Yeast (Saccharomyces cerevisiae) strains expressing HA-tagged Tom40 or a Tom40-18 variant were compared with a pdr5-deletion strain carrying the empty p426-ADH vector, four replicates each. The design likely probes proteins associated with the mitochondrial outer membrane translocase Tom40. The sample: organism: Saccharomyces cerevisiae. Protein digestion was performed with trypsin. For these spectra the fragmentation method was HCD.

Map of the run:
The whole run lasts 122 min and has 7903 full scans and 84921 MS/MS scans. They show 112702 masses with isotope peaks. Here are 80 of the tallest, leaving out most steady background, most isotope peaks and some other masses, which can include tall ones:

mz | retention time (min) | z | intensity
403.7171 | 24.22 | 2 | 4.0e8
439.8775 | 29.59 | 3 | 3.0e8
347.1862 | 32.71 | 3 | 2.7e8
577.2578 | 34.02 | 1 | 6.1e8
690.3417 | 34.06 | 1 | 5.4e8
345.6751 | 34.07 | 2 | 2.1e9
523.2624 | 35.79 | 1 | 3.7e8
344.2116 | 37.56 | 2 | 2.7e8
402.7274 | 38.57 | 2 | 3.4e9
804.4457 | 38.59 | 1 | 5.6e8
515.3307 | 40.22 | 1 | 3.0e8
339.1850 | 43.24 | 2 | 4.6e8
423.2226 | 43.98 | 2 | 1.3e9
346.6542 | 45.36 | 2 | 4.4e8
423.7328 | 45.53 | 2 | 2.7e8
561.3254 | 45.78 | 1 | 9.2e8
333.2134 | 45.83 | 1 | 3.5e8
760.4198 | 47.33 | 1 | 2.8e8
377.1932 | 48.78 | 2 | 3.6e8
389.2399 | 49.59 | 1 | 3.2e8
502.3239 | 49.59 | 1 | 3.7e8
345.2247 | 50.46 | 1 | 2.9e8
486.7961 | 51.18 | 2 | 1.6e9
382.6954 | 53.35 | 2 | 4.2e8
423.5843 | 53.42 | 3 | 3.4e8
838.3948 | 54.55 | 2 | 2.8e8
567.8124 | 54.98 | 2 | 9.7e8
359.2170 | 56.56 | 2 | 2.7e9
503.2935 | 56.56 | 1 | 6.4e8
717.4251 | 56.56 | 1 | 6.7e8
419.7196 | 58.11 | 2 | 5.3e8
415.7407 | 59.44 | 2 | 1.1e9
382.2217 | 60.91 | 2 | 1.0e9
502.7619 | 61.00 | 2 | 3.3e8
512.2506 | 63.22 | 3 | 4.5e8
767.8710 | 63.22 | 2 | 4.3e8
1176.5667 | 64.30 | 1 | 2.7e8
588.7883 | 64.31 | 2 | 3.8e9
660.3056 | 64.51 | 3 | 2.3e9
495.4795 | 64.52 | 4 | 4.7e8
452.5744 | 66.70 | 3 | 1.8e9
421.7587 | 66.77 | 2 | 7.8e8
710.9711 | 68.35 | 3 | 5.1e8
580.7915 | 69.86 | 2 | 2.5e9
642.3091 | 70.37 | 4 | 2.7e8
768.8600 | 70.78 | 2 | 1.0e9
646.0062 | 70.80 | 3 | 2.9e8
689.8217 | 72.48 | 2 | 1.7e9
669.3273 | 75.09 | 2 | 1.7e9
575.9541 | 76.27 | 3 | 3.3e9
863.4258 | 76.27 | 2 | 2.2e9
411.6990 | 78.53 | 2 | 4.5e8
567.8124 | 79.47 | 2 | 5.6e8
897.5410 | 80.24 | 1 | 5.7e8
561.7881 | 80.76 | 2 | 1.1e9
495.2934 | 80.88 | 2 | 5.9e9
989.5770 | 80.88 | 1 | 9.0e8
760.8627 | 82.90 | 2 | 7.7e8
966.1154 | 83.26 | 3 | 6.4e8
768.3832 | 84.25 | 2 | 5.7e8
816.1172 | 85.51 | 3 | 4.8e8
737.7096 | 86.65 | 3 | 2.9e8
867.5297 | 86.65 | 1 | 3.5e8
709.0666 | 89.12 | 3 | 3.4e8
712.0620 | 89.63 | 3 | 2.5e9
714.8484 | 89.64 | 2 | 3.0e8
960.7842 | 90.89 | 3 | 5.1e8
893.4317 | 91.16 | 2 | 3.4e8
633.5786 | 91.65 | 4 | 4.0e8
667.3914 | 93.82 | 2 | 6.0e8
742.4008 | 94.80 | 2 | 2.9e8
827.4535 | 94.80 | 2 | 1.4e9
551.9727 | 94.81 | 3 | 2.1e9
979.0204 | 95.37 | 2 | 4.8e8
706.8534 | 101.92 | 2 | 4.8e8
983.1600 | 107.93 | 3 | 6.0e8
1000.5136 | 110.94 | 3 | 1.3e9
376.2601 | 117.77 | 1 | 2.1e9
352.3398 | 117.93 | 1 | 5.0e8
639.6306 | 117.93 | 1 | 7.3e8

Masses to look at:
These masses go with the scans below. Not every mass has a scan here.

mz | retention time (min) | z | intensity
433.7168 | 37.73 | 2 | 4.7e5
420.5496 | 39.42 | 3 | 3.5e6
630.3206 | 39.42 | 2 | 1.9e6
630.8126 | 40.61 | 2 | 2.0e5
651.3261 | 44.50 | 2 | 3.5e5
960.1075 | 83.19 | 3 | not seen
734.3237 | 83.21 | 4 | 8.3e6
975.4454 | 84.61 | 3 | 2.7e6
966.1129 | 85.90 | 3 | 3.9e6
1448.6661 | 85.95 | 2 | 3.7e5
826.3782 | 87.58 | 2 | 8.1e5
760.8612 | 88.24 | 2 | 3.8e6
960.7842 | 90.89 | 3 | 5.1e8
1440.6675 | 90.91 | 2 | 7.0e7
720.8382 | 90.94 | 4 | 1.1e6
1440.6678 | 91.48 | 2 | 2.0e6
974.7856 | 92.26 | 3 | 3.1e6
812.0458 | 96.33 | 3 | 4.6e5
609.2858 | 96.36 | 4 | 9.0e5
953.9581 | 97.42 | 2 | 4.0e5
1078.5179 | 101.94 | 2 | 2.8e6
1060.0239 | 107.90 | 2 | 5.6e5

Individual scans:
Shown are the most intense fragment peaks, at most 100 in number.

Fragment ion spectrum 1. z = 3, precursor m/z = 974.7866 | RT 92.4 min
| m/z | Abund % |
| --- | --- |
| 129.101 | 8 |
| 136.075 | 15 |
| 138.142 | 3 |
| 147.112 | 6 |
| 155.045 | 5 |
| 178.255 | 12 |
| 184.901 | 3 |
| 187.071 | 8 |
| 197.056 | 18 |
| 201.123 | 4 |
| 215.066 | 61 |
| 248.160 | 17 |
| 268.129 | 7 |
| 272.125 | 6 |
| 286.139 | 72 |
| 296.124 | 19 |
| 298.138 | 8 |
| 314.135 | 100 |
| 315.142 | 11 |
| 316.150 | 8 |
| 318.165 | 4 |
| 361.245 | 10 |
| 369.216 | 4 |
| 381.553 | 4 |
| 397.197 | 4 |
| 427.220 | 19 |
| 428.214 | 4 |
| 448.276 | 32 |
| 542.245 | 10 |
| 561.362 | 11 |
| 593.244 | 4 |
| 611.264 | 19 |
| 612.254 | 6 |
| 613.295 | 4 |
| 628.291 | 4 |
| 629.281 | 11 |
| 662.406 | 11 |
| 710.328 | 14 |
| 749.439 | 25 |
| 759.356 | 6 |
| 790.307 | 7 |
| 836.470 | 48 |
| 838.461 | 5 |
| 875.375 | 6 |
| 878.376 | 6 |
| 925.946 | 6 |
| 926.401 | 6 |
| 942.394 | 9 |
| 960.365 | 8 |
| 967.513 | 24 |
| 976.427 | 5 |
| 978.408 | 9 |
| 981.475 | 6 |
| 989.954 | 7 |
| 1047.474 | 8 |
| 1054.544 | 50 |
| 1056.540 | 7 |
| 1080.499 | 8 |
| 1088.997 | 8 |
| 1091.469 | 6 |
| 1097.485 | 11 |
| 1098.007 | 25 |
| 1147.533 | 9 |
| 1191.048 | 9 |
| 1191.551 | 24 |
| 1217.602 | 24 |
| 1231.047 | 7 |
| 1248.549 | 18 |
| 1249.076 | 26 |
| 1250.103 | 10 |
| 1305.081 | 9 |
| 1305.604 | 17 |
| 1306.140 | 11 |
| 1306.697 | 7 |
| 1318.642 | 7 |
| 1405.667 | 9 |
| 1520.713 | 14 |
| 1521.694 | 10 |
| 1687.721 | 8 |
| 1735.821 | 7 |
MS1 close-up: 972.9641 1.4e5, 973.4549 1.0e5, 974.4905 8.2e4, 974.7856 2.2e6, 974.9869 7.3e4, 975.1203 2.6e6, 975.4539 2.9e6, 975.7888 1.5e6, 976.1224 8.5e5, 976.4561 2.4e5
Top hit: [Acetyl]-DGVLDSVTDQDSKDSTYSMSSTLSLTK
Chance of being right: 0.85
Peak labels:
mz,ion
129.101,y1-H2O
136.075,imm Y
147.112,y1
187.071,a2
197.056,b2-H2O
201.123,int VT
215.066,b2
248.160,y2
286.139,a3
296.124,b3-H2O
298.138,int LDS-H2O
314.135,b3
316.150,int LDS
361.245,y3
427.220,b4
448.276,y4
542.245,b5
561.362,y5
611.264,b6-H2O
629.281,b6
662.406,y6
710.328,b7-H2O
749.439,y7
836.470,y8
925.946,y17^2+
926.401,b9-H2O
967.513,y9
978.408,b18^2+
989.954,y18^2+
1047.474,y19^2+
1054.544,y10
1088.997,y20-H2O^2+
1098.007,y20^2+
1147.533,y21^2+
1191.048,y22^2+
1191.551,y22^2+ M+1
1217.602,y11
1248.549,y23^2+
1318.642,y12
1405.667,y13
1520.713,y14
1687.721,b16-H2O
1735.821,y16

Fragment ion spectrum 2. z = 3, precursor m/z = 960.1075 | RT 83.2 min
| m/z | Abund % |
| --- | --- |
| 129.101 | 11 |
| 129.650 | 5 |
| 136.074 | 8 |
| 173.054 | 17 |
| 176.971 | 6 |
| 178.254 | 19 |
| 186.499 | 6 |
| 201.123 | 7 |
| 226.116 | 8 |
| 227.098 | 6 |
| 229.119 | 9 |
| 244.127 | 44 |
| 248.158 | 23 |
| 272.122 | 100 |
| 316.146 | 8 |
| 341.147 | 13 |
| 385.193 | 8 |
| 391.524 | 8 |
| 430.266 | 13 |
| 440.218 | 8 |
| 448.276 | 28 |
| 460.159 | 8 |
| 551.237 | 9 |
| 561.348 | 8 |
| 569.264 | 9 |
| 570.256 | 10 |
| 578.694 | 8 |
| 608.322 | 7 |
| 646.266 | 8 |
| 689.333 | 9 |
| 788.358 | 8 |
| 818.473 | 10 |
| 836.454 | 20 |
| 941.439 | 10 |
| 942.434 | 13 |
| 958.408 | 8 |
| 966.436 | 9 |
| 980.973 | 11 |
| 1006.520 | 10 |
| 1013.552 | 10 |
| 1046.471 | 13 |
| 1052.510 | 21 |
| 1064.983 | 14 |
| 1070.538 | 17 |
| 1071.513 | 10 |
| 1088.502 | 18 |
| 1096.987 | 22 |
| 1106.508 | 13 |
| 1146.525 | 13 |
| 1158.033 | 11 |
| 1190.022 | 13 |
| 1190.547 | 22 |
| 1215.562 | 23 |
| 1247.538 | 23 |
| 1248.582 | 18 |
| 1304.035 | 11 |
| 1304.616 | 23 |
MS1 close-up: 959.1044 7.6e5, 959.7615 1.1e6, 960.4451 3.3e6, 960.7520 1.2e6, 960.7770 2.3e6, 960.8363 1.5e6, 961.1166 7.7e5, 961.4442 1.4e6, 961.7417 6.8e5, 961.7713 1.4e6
Top hit: none found

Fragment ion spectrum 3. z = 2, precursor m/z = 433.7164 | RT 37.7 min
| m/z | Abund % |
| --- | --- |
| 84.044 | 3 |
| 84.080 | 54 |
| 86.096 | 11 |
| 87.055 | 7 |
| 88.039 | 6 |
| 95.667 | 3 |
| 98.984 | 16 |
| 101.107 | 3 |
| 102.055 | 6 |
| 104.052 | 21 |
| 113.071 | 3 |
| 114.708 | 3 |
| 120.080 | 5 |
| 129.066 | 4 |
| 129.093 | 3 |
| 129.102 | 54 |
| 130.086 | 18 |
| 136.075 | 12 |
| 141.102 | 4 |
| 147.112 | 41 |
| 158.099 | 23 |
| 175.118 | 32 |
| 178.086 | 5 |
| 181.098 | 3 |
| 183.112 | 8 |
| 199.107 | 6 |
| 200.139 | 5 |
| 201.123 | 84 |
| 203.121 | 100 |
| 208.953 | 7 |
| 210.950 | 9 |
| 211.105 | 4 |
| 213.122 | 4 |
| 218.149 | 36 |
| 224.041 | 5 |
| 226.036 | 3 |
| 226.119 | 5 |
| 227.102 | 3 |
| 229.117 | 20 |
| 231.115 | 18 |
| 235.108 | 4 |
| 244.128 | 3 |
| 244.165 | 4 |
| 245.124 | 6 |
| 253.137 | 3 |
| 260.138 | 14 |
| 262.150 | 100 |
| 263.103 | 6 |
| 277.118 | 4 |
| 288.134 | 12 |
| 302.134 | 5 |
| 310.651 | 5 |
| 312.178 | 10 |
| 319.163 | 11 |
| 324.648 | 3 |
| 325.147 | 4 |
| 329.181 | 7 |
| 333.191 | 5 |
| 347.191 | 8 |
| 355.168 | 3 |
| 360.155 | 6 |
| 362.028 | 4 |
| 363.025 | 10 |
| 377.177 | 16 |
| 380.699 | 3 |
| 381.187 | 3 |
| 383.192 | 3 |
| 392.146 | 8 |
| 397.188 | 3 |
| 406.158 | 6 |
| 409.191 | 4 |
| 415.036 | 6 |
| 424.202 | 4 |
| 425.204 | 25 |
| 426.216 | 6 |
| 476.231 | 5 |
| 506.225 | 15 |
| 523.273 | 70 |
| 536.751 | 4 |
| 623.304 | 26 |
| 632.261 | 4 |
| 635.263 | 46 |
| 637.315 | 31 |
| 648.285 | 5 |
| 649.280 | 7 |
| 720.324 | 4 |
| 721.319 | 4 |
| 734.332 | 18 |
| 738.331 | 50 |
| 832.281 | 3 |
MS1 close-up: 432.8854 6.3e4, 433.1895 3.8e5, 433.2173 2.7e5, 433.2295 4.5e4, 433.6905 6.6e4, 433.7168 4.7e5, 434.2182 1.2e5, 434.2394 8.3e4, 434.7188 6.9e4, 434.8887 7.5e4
Top hit: KDFEEAK
Chance of being right: 0.99
Peak labels:
mz,ion
84.044,imm E-H2O
84.080,imm K-NH3
88.039,imm D
101.107,a1
102.055,imm E
120.080,imm F
129.102,y1-H2O
130.086,y1-NH3
147.112,y1
200.139,y2-H2O
201.123,y2-NH3
218.149,y2
226.119,b2-H2O
227.102,b2-NH3
244.128,b2
325.147,b5^2+
329.181,y3-H2O
347.191,y3
392.146,int DFE
406.158,int FEE
425.204,p-NH3^2+
476.231,y4
623.304,y5
632.261,b5-NH3
649.280,b5
720.324,b6
738.331,y6

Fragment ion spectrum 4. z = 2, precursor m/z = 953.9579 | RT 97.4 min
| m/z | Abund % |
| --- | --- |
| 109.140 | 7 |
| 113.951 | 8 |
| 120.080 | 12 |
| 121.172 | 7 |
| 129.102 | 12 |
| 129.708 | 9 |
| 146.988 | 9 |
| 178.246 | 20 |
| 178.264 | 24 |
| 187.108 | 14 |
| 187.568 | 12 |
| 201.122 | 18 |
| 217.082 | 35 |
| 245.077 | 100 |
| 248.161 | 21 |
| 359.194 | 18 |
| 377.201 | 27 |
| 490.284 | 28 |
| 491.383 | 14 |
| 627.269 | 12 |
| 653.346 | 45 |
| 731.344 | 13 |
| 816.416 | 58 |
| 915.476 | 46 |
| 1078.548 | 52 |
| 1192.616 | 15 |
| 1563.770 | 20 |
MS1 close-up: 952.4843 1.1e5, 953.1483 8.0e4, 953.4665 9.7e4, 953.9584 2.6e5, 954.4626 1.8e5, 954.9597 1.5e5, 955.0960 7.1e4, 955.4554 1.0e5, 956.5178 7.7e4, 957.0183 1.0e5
Top hit: DEVSGNNLYVYYIETK
Chance of being right: 0.99
Peak labels:
mz,ion
129.102,y1-H2O
187.108,int VS
217.082,a2
245.077,b2
248.161,y2
359.194,y3-H2O
377.201,y3
490.284,y4
653.346,y5
816.416,y6
915.476,y7
1078.548,y8
1563.770,y13

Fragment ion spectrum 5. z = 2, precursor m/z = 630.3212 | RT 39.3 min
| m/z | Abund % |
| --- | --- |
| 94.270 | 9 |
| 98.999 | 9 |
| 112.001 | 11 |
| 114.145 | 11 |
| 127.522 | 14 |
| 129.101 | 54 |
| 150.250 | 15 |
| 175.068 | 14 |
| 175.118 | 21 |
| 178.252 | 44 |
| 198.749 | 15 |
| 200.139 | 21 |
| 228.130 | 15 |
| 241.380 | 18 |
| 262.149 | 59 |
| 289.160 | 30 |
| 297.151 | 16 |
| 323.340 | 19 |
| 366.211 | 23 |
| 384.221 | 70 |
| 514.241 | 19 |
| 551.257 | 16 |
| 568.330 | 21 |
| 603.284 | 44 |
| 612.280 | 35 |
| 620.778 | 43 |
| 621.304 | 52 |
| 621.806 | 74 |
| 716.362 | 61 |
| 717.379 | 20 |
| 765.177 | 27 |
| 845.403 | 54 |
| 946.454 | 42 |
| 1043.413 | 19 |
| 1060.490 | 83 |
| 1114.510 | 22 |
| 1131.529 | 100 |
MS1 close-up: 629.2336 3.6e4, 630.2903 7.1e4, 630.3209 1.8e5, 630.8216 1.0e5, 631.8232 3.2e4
Top hit: KANTEINAENR
Chance of being right: 0.99
Peak labels:
mz,ion
175.118,y1
200.139,b2
289.160,y2
297.151,b3-NH3
603.284,y5
621.304,p-H2O^2+
621.806,p-NH3^2+
716.362,y6
845.403,y7
946.454,y8
1060.490,y9
1114.510,y10-NH3
1131.529,y10

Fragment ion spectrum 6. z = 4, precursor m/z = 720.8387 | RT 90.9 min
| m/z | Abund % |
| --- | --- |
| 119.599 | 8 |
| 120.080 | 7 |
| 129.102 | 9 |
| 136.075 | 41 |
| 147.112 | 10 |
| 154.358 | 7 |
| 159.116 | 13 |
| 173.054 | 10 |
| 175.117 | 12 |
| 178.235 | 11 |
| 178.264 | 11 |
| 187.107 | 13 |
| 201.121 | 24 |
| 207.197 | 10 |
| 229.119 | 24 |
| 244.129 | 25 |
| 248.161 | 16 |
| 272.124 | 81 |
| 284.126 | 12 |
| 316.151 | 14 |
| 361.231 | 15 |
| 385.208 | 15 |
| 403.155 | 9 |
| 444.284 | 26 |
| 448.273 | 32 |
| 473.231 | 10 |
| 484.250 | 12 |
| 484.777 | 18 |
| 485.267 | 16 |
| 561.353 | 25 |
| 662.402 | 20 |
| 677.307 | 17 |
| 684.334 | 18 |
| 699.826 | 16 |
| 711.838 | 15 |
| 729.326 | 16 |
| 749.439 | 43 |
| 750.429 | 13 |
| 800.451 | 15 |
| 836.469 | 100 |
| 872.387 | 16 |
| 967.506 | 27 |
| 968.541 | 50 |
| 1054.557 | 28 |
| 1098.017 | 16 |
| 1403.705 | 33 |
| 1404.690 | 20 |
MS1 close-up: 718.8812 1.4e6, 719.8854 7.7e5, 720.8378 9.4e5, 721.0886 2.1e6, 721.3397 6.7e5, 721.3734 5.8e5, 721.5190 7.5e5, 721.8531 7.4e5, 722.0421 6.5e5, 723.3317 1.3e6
Against scan 1, this peptide measures about 42.01 Da lighter. The peaks in common include scan 1's y4, y5, y6, y7, y8, y9, y10 and y20^2+. Moved by the same mass: scan 1's b2 to 173.054, b3 to 272.124, b4 to 385.208.
Top hit: DGVLDSVTDQDSKDSTYSMSSTLSLTK
Chance of being right: 0.99
Peak labels:
mz,ion
129.102,y1-H2O
136.075,imm Y
147.112,y1
173.054,b2
187.107,int SV
201.121,int VT
229.119,int LD
244.129,a3
248.161,y2
272.124,b3
316.151,int LDS
385.208,b4
448.273,y4
484.250,y9^2+
561.353,y5
662.402,y6
729.326,b14-H2O^2+
749.439,y7
836.469,y8
967.506,y9
1054.557,y10
1098.017,y20^2+

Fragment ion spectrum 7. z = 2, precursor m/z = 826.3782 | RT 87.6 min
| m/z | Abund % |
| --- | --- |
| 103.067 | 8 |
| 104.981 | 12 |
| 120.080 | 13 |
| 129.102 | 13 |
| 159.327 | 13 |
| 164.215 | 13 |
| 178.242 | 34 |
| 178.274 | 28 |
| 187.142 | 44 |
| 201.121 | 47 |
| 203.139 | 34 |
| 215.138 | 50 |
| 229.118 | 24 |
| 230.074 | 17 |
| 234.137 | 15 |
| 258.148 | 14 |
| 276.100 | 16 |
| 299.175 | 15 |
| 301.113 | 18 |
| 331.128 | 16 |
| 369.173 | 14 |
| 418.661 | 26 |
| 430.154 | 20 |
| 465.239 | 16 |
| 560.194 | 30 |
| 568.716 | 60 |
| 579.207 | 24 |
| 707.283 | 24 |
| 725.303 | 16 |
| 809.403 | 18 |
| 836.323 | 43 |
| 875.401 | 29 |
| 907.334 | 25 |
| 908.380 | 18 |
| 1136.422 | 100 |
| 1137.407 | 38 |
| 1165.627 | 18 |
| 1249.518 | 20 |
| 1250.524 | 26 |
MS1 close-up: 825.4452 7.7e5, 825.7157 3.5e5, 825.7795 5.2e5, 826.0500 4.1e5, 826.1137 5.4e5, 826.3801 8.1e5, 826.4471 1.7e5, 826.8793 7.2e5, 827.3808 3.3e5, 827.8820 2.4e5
Top hit: M[Oxidation]QSDTQEANDIVTLA
Chance of being right: 0.99
Peak labels:
mz,ion
203.139,y2
276.100,b2
301.113,int AND
430.154,int EAND
579.207,b5
836.323,b7
907.334,b8
1136.422,b10
1249.518,b11
1250.524,b11 M+1

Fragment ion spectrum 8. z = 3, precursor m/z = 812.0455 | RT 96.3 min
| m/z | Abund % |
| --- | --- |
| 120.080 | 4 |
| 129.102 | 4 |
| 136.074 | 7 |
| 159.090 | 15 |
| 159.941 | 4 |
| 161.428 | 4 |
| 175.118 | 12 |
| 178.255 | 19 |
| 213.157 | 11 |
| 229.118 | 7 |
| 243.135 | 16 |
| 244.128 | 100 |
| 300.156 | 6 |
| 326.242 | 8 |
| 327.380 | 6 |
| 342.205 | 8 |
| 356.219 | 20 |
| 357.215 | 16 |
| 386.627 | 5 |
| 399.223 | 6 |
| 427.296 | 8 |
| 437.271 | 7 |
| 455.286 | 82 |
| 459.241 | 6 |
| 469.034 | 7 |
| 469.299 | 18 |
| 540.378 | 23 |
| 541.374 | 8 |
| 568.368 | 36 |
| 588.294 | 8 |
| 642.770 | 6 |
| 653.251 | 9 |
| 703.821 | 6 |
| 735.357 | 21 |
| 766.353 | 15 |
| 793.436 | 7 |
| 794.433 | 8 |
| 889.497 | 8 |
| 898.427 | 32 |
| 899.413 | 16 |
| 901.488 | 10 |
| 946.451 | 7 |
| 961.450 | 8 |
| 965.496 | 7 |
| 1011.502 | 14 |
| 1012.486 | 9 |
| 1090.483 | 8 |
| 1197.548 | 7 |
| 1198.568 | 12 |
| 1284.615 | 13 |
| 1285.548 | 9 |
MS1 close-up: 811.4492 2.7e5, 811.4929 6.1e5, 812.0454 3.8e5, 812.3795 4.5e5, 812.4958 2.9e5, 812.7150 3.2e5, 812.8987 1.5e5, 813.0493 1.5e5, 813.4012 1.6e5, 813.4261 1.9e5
Top hit: TNQGHDLPTWSGELYFEFHR
Chance of being right: 0.90
Peak labels:
mz,ion
120.080,imm F
136.074,imm Y
159.090,imm W
175.118,y1
300.156,int GEL
459.241,y3
588.294,y4
735.357,y5
766.353,b7
898.427,y6
946.451,b9-H2O
1011.502,y7
1197.548,y9
1284.615,y10

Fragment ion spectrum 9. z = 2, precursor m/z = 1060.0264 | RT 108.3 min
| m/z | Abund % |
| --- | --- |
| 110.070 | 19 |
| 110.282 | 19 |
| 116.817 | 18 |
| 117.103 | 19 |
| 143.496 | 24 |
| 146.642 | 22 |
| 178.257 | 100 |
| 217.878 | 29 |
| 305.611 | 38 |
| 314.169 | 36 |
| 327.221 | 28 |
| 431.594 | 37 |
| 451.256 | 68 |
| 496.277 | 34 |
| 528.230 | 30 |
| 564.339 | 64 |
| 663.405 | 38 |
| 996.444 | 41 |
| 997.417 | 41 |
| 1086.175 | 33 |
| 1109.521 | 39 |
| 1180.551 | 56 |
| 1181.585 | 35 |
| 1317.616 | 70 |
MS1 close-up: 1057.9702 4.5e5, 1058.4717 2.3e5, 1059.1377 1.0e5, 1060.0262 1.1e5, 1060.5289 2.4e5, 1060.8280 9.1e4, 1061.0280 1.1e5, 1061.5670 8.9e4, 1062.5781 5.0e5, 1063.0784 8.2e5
Top hit: AELFLDIHAIYEEQQGSR
Chance of being right: 0.90
Peak labels:
mz,ion
110.070,imm H
314.169,b3
996.444,y8
1109.521,y9
1180.551,y10
1317.616,y11

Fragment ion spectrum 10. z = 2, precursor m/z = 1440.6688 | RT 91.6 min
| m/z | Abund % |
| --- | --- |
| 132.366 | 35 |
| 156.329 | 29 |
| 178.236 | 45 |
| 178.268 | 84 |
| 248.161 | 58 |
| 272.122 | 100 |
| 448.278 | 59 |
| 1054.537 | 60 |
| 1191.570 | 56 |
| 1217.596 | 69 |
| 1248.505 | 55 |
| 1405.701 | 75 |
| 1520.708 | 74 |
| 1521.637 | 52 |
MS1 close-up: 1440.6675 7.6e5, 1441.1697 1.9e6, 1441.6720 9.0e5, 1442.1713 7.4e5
Same neutral mass as scan 6, in a different charge state. Shared peaks include scan 6's b3, y2, y4 and y10.
Top hit: DGVLDSVTDQDSKDSTYSMSSTLSLTK
Chance of being right: 0.90
Peak labels:
mz,ion
248.161,y2
272.122,b3
448.278,y4
1054.537,y10
1217.596,y11
1405.701,y13
1520.708,y14

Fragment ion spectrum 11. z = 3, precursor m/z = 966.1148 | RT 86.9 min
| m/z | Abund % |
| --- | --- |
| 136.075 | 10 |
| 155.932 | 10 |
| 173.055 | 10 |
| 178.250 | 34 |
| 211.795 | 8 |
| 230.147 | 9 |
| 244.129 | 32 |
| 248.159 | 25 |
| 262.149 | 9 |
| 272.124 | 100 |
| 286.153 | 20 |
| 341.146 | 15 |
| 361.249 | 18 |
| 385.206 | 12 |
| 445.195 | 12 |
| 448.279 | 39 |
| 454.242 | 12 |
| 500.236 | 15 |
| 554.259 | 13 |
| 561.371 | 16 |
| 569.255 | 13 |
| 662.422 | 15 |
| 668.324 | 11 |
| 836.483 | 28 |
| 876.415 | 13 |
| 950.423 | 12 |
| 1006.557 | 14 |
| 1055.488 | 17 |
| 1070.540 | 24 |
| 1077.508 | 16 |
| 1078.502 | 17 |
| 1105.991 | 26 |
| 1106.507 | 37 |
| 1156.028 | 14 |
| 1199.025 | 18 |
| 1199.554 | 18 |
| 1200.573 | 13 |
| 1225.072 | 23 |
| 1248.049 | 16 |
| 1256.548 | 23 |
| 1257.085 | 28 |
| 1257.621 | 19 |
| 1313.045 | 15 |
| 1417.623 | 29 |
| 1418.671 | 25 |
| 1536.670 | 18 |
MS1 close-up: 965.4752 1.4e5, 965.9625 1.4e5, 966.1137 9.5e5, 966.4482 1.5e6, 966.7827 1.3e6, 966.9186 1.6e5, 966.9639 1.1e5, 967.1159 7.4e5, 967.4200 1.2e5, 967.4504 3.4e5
Against scan 6, the neutral mass is about 16.00 Da heavier. Shared peaks include scan 6's b2, b3, b4, y2, y4 and y8. Shifted by that mass, divided by the ion's charge: scan 6's y10 to 1070.540, y20^2+ to 1105.991.
Top hit: DGVLDSVTDQDSKDSTYSM[Oxidation]SSTLSLTK
Chance of being right: 0.99
Peak labels:
mz,ion
136.075,imm Y
173.055,b2
230.147,y2-H2O
244.129,a3
248.159,y2
272.124,b3
361.249,y3
385.206,b4
448.279,y4
500.236,b5
561.371,y5
569.255,b6-H2O
668.324,b7-H2O
836.483,y8
876.415,y16^2+
1055.488,y19^2+
1070.540,y10
1105.991,y20^2+
1248.049,y23-NH3^2+
1256.548,y23^2+

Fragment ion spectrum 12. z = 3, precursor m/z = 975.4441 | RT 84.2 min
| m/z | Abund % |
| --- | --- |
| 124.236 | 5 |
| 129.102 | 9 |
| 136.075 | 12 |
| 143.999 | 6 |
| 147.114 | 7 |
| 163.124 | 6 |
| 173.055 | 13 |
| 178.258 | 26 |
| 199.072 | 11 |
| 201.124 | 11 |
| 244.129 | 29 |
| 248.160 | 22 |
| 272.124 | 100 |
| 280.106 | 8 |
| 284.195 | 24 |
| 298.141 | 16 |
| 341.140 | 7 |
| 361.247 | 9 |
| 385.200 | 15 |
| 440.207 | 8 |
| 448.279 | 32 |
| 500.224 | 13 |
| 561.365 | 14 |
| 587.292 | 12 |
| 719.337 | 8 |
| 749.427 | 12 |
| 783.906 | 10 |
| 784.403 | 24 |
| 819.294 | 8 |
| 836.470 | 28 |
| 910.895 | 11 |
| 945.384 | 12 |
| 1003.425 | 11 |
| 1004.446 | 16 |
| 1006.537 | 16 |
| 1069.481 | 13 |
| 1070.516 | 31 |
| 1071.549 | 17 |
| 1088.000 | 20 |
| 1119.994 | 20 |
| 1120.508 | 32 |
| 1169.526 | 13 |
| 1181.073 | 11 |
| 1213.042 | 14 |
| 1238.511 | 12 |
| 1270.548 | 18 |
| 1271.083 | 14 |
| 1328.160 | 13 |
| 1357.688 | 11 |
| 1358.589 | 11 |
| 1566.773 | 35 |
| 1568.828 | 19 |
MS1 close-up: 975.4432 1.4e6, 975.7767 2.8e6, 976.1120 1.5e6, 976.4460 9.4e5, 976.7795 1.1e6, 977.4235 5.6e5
Top hit: DGVLDSVTDQDSKDS[Formyl]TYSM[Oxidation]SSTLSLTK
Chance of being right: 0.25
Competing matches: DGVLDSVTDQDSKDSTYS[Formyl]M[Oxidation]SSTLSLTK 0.25; DGVLDSVTDQDS[Formyl]KDSTYSM[Oxidation]SSTLSLTK 0.25; DGVLDSVTDQDSKDST[Formyl]YSM[Oxidation]SSTLSLTK 0.10
The fragments leave the site open.
Peak labels for the first candidate:
mz,ion
129.102,y1-H2O
136.075,imm Y
147.114,y1
173.055,b2
201.124,int VT
244.129,a3
248.160,y2
272.124,b3
361.247,y3
448.279,y4
561.365,y5
749.427,y7
836.470,y8
1006.537,y10-CH4SO
1069.481,y19^2+
1088.000,y20-CH4SO^2+
1119.994,y20^2+
1169.526,y21^2+
1213.042,y22^2+
1270.548,y23^2+

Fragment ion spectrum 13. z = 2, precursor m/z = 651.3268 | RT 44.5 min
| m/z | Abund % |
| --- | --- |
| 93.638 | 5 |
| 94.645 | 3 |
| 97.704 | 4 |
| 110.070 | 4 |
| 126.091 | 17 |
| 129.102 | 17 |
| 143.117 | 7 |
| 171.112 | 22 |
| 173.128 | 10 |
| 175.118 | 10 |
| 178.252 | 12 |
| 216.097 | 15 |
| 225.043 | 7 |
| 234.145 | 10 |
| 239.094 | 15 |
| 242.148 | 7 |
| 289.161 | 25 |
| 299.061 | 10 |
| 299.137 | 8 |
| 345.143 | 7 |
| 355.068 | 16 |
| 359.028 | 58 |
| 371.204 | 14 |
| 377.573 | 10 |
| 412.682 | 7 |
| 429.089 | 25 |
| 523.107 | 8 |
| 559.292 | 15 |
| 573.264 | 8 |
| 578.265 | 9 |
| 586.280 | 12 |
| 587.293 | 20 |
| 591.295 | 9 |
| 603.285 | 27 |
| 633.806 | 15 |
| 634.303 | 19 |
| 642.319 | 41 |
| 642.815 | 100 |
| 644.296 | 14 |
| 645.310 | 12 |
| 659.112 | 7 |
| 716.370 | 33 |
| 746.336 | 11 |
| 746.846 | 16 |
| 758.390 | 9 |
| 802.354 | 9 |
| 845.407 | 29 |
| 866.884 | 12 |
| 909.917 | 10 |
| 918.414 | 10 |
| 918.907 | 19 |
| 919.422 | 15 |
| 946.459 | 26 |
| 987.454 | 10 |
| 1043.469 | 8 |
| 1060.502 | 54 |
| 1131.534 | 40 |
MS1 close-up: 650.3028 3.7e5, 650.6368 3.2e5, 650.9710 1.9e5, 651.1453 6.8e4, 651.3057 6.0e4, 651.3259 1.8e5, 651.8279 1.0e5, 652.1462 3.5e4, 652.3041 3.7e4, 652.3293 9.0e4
Against scan 5, the neutral mass is about 42.01 Da heavier. Shared peaks include that scan's y1, y2, y5, y6, y7, y8, y9 and y10. Shifted by that mass: scan 5's b2 to 242.148.
Top hit: [Acetyl]-KANTEINAENR
Chance of being right: 0.90
Peak labels:
mz,ion
143.117,a1
171.112,b1
175.118,y1
216.097,int NT
242.148,b2
289.161,y2
586.280,b5
603.285,y5
642.319,p-H2O^2+
642.815,p-NH3^2+
716.370,y6
845.407,y7
946.459,y8
1043.469,y9-NH3
1060.502,y9
1131.534,y10

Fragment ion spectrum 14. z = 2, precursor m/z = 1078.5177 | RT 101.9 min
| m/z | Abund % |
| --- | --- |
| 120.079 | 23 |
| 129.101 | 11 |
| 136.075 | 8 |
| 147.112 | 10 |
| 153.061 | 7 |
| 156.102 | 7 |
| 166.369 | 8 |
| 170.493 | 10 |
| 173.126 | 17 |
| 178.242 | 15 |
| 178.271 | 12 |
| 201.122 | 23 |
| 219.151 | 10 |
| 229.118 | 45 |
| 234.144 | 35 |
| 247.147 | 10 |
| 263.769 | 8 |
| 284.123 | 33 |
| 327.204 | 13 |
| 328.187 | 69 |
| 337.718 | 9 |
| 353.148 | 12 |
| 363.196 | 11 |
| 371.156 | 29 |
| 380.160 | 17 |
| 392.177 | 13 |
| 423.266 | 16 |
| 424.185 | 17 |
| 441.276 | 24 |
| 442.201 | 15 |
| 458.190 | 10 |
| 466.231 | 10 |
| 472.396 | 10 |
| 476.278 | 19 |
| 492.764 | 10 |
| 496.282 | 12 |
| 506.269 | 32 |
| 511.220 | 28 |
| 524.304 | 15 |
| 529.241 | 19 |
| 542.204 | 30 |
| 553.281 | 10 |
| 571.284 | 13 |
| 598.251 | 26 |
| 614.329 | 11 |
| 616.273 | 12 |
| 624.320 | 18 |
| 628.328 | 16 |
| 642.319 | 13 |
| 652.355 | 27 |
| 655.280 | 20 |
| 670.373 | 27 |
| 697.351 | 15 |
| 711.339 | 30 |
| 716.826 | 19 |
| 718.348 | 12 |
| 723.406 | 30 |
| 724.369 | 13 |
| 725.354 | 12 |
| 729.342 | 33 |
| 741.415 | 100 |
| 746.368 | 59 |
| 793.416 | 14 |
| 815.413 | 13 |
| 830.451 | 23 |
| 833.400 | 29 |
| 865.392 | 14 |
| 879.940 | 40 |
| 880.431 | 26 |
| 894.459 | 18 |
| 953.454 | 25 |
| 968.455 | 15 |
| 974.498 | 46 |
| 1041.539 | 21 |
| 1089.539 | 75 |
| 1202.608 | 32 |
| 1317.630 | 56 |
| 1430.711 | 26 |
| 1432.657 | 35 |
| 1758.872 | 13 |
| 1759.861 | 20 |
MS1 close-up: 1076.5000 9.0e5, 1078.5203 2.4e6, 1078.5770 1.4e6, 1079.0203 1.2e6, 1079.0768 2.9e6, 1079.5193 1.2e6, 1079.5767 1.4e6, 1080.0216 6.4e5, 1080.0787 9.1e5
Top hit: YSFPTKDEFFTSMVLESK
Chance of being right: 0.99
Peak labels:
mz,ion
120.079,imm F
129.101,y1-H2O
136.075,imm Y
147.112,y1
234.144,y2
327.204,int PTK
380.160,b3-H2O
424.185,int EFF
476.278,y4
716.826,y12^2+
724.369,b6
793.416,y7
879.940,y15^2+
894.459,y8
953.454,y16^2+
1041.539,y9
1317.630,y11
1432.657,y12
1758.872,y15
1759.861,y15 M+1

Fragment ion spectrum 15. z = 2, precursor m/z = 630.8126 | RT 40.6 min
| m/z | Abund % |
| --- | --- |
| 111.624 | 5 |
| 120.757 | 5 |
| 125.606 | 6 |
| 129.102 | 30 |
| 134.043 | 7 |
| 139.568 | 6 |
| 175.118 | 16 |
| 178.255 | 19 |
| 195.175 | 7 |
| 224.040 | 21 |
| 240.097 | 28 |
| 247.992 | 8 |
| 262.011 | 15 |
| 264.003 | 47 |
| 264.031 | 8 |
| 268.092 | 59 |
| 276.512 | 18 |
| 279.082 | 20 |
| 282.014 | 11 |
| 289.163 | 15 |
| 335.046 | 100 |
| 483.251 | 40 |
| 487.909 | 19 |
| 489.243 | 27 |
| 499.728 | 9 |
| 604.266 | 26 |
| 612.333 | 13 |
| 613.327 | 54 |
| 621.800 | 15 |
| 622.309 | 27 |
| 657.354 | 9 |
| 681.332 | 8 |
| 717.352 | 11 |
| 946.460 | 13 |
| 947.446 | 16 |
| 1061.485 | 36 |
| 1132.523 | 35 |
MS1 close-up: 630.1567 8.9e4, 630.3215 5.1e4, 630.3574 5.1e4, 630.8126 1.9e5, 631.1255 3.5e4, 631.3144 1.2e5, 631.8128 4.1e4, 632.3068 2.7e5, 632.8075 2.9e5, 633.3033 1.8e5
Compared with scan 5, the neutral mass is about 0.98 Da heavier. The peaks in common include that scan's y1 and y2. Shifted by that mass: scan 5's y5 to 604.266, y6 to 717.352, y8 to 947.446, y9 to 1061.485, y10 to 1132.523.
Top hit: KANTEIN[Deamidated]AENR
Chance of being right: 0.98
Peak labels:
mz,ion
175.118,y1
289.163,y2
489.243,y4
604.266,y5
621.800,p-H2O^2+
622.309,p-NH3^2+
657.354,b6
717.352,y6
947.446,y8
1061.485,y9
1132.523,y10

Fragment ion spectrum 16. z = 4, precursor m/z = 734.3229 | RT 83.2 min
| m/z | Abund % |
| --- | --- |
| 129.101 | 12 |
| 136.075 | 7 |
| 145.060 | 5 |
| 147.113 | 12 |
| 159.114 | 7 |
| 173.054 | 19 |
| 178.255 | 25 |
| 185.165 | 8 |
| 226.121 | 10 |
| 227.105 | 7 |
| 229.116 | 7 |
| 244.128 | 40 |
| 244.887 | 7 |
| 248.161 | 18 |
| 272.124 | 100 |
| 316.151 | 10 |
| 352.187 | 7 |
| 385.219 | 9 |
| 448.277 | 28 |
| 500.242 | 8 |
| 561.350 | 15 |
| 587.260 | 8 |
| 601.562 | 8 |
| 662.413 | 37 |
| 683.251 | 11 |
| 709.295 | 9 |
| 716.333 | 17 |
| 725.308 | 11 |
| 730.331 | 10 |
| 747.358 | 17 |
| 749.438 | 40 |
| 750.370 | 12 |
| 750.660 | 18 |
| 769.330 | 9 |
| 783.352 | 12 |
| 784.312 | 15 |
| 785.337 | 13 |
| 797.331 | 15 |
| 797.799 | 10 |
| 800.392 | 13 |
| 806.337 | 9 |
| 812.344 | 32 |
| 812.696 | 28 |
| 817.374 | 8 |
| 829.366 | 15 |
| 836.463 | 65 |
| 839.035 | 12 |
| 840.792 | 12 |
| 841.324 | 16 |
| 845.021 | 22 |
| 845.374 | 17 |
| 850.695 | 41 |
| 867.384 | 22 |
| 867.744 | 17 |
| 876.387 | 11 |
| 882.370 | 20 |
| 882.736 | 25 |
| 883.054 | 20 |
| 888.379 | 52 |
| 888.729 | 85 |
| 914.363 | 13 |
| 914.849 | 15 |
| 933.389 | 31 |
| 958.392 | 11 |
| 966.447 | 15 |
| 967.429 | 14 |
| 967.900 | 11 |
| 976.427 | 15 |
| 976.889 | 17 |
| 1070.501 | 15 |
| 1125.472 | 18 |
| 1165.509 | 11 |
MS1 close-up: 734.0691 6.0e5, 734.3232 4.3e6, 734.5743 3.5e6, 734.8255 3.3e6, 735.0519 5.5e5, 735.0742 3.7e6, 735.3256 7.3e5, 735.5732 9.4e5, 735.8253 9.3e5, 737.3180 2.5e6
Top hit: DGVLDSVTDQDSKDSTYSM[Oxidation]SSTLSLTK with a calcium ion in place of two protons (+37.947 Da) (unlocalised)
Chance of being right: 0.40
Peak labels:
mz,ion
129.101,y1-H2O
136.075,imm Y
145.060,a2
147.113,y1
173.054,b2
229.116,int LD
244.128,a3
248.161,y2
272.124,b3
316.151,int LDS
448.277,y4
500.242,b5
561.350,y5
587.260,b6
662.413,y6
749.438,y7
783.352,y21^3+
812.344,y22^3+
836.463,y8
850.695,y23^3+
888.379,y24^3+
1165.509,y21-H2O^2+

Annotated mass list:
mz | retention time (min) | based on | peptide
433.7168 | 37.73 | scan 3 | KDFEEAK
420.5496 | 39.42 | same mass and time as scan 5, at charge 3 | KANTEINAENR
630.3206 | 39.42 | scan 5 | KANTEINAENR
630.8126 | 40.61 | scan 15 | KANTEIN[Deamidated]AENR
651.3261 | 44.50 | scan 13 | [Acetyl]-KANTEINAENR
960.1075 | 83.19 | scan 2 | unknown
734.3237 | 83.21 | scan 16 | DGVLDSVTDQDSKDSTYSM[Oxidation]SSTLSLTK with a calcium ion in place of two protons (+37.947 Da) (unlocalised) (only a guess)
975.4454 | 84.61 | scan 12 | DGVLDSVTDQDSKDS[Formyl]TYSM[Oxidation]SSTLSLTK (site uncertain)
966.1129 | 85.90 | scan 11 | DGVLDSVTDQDSKDSTYSM[Oxidation]SSTLSLTK
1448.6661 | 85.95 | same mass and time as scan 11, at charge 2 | DGVLDSVTDQDSKDSTYSM[Oxidation]SSTLSLTK
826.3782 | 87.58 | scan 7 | M[Oxidation]QSDTQEANDIVTLA
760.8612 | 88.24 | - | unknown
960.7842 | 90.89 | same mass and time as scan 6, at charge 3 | DGVLDSVTDQDSKDSTYSMSSTLSLTK
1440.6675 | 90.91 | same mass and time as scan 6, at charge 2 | DGVLDSVTDQDSKDSTYSMSSTLSLTK
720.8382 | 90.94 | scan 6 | DGVLDSVTDQDSKDSTYSMSSTLSLTK
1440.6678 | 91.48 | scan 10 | DGVLDSVTDQDSKDSTYSMSSTLSLTK
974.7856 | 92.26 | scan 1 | [Acetyl]-DGVLDSVTDQDSKDSTYSMSSTLSLTK
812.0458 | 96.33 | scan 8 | TNQGHDLPTWSGELYFEFHR
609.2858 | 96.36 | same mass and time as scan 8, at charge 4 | TNQGHDLPTWSGELYFEFHR
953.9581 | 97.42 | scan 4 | DEVSGNNLYVYYIETK
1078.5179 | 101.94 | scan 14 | YSFPTKDEFFTSMVLESK
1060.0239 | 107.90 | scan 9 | AELFLDIHAIYEEQQGSR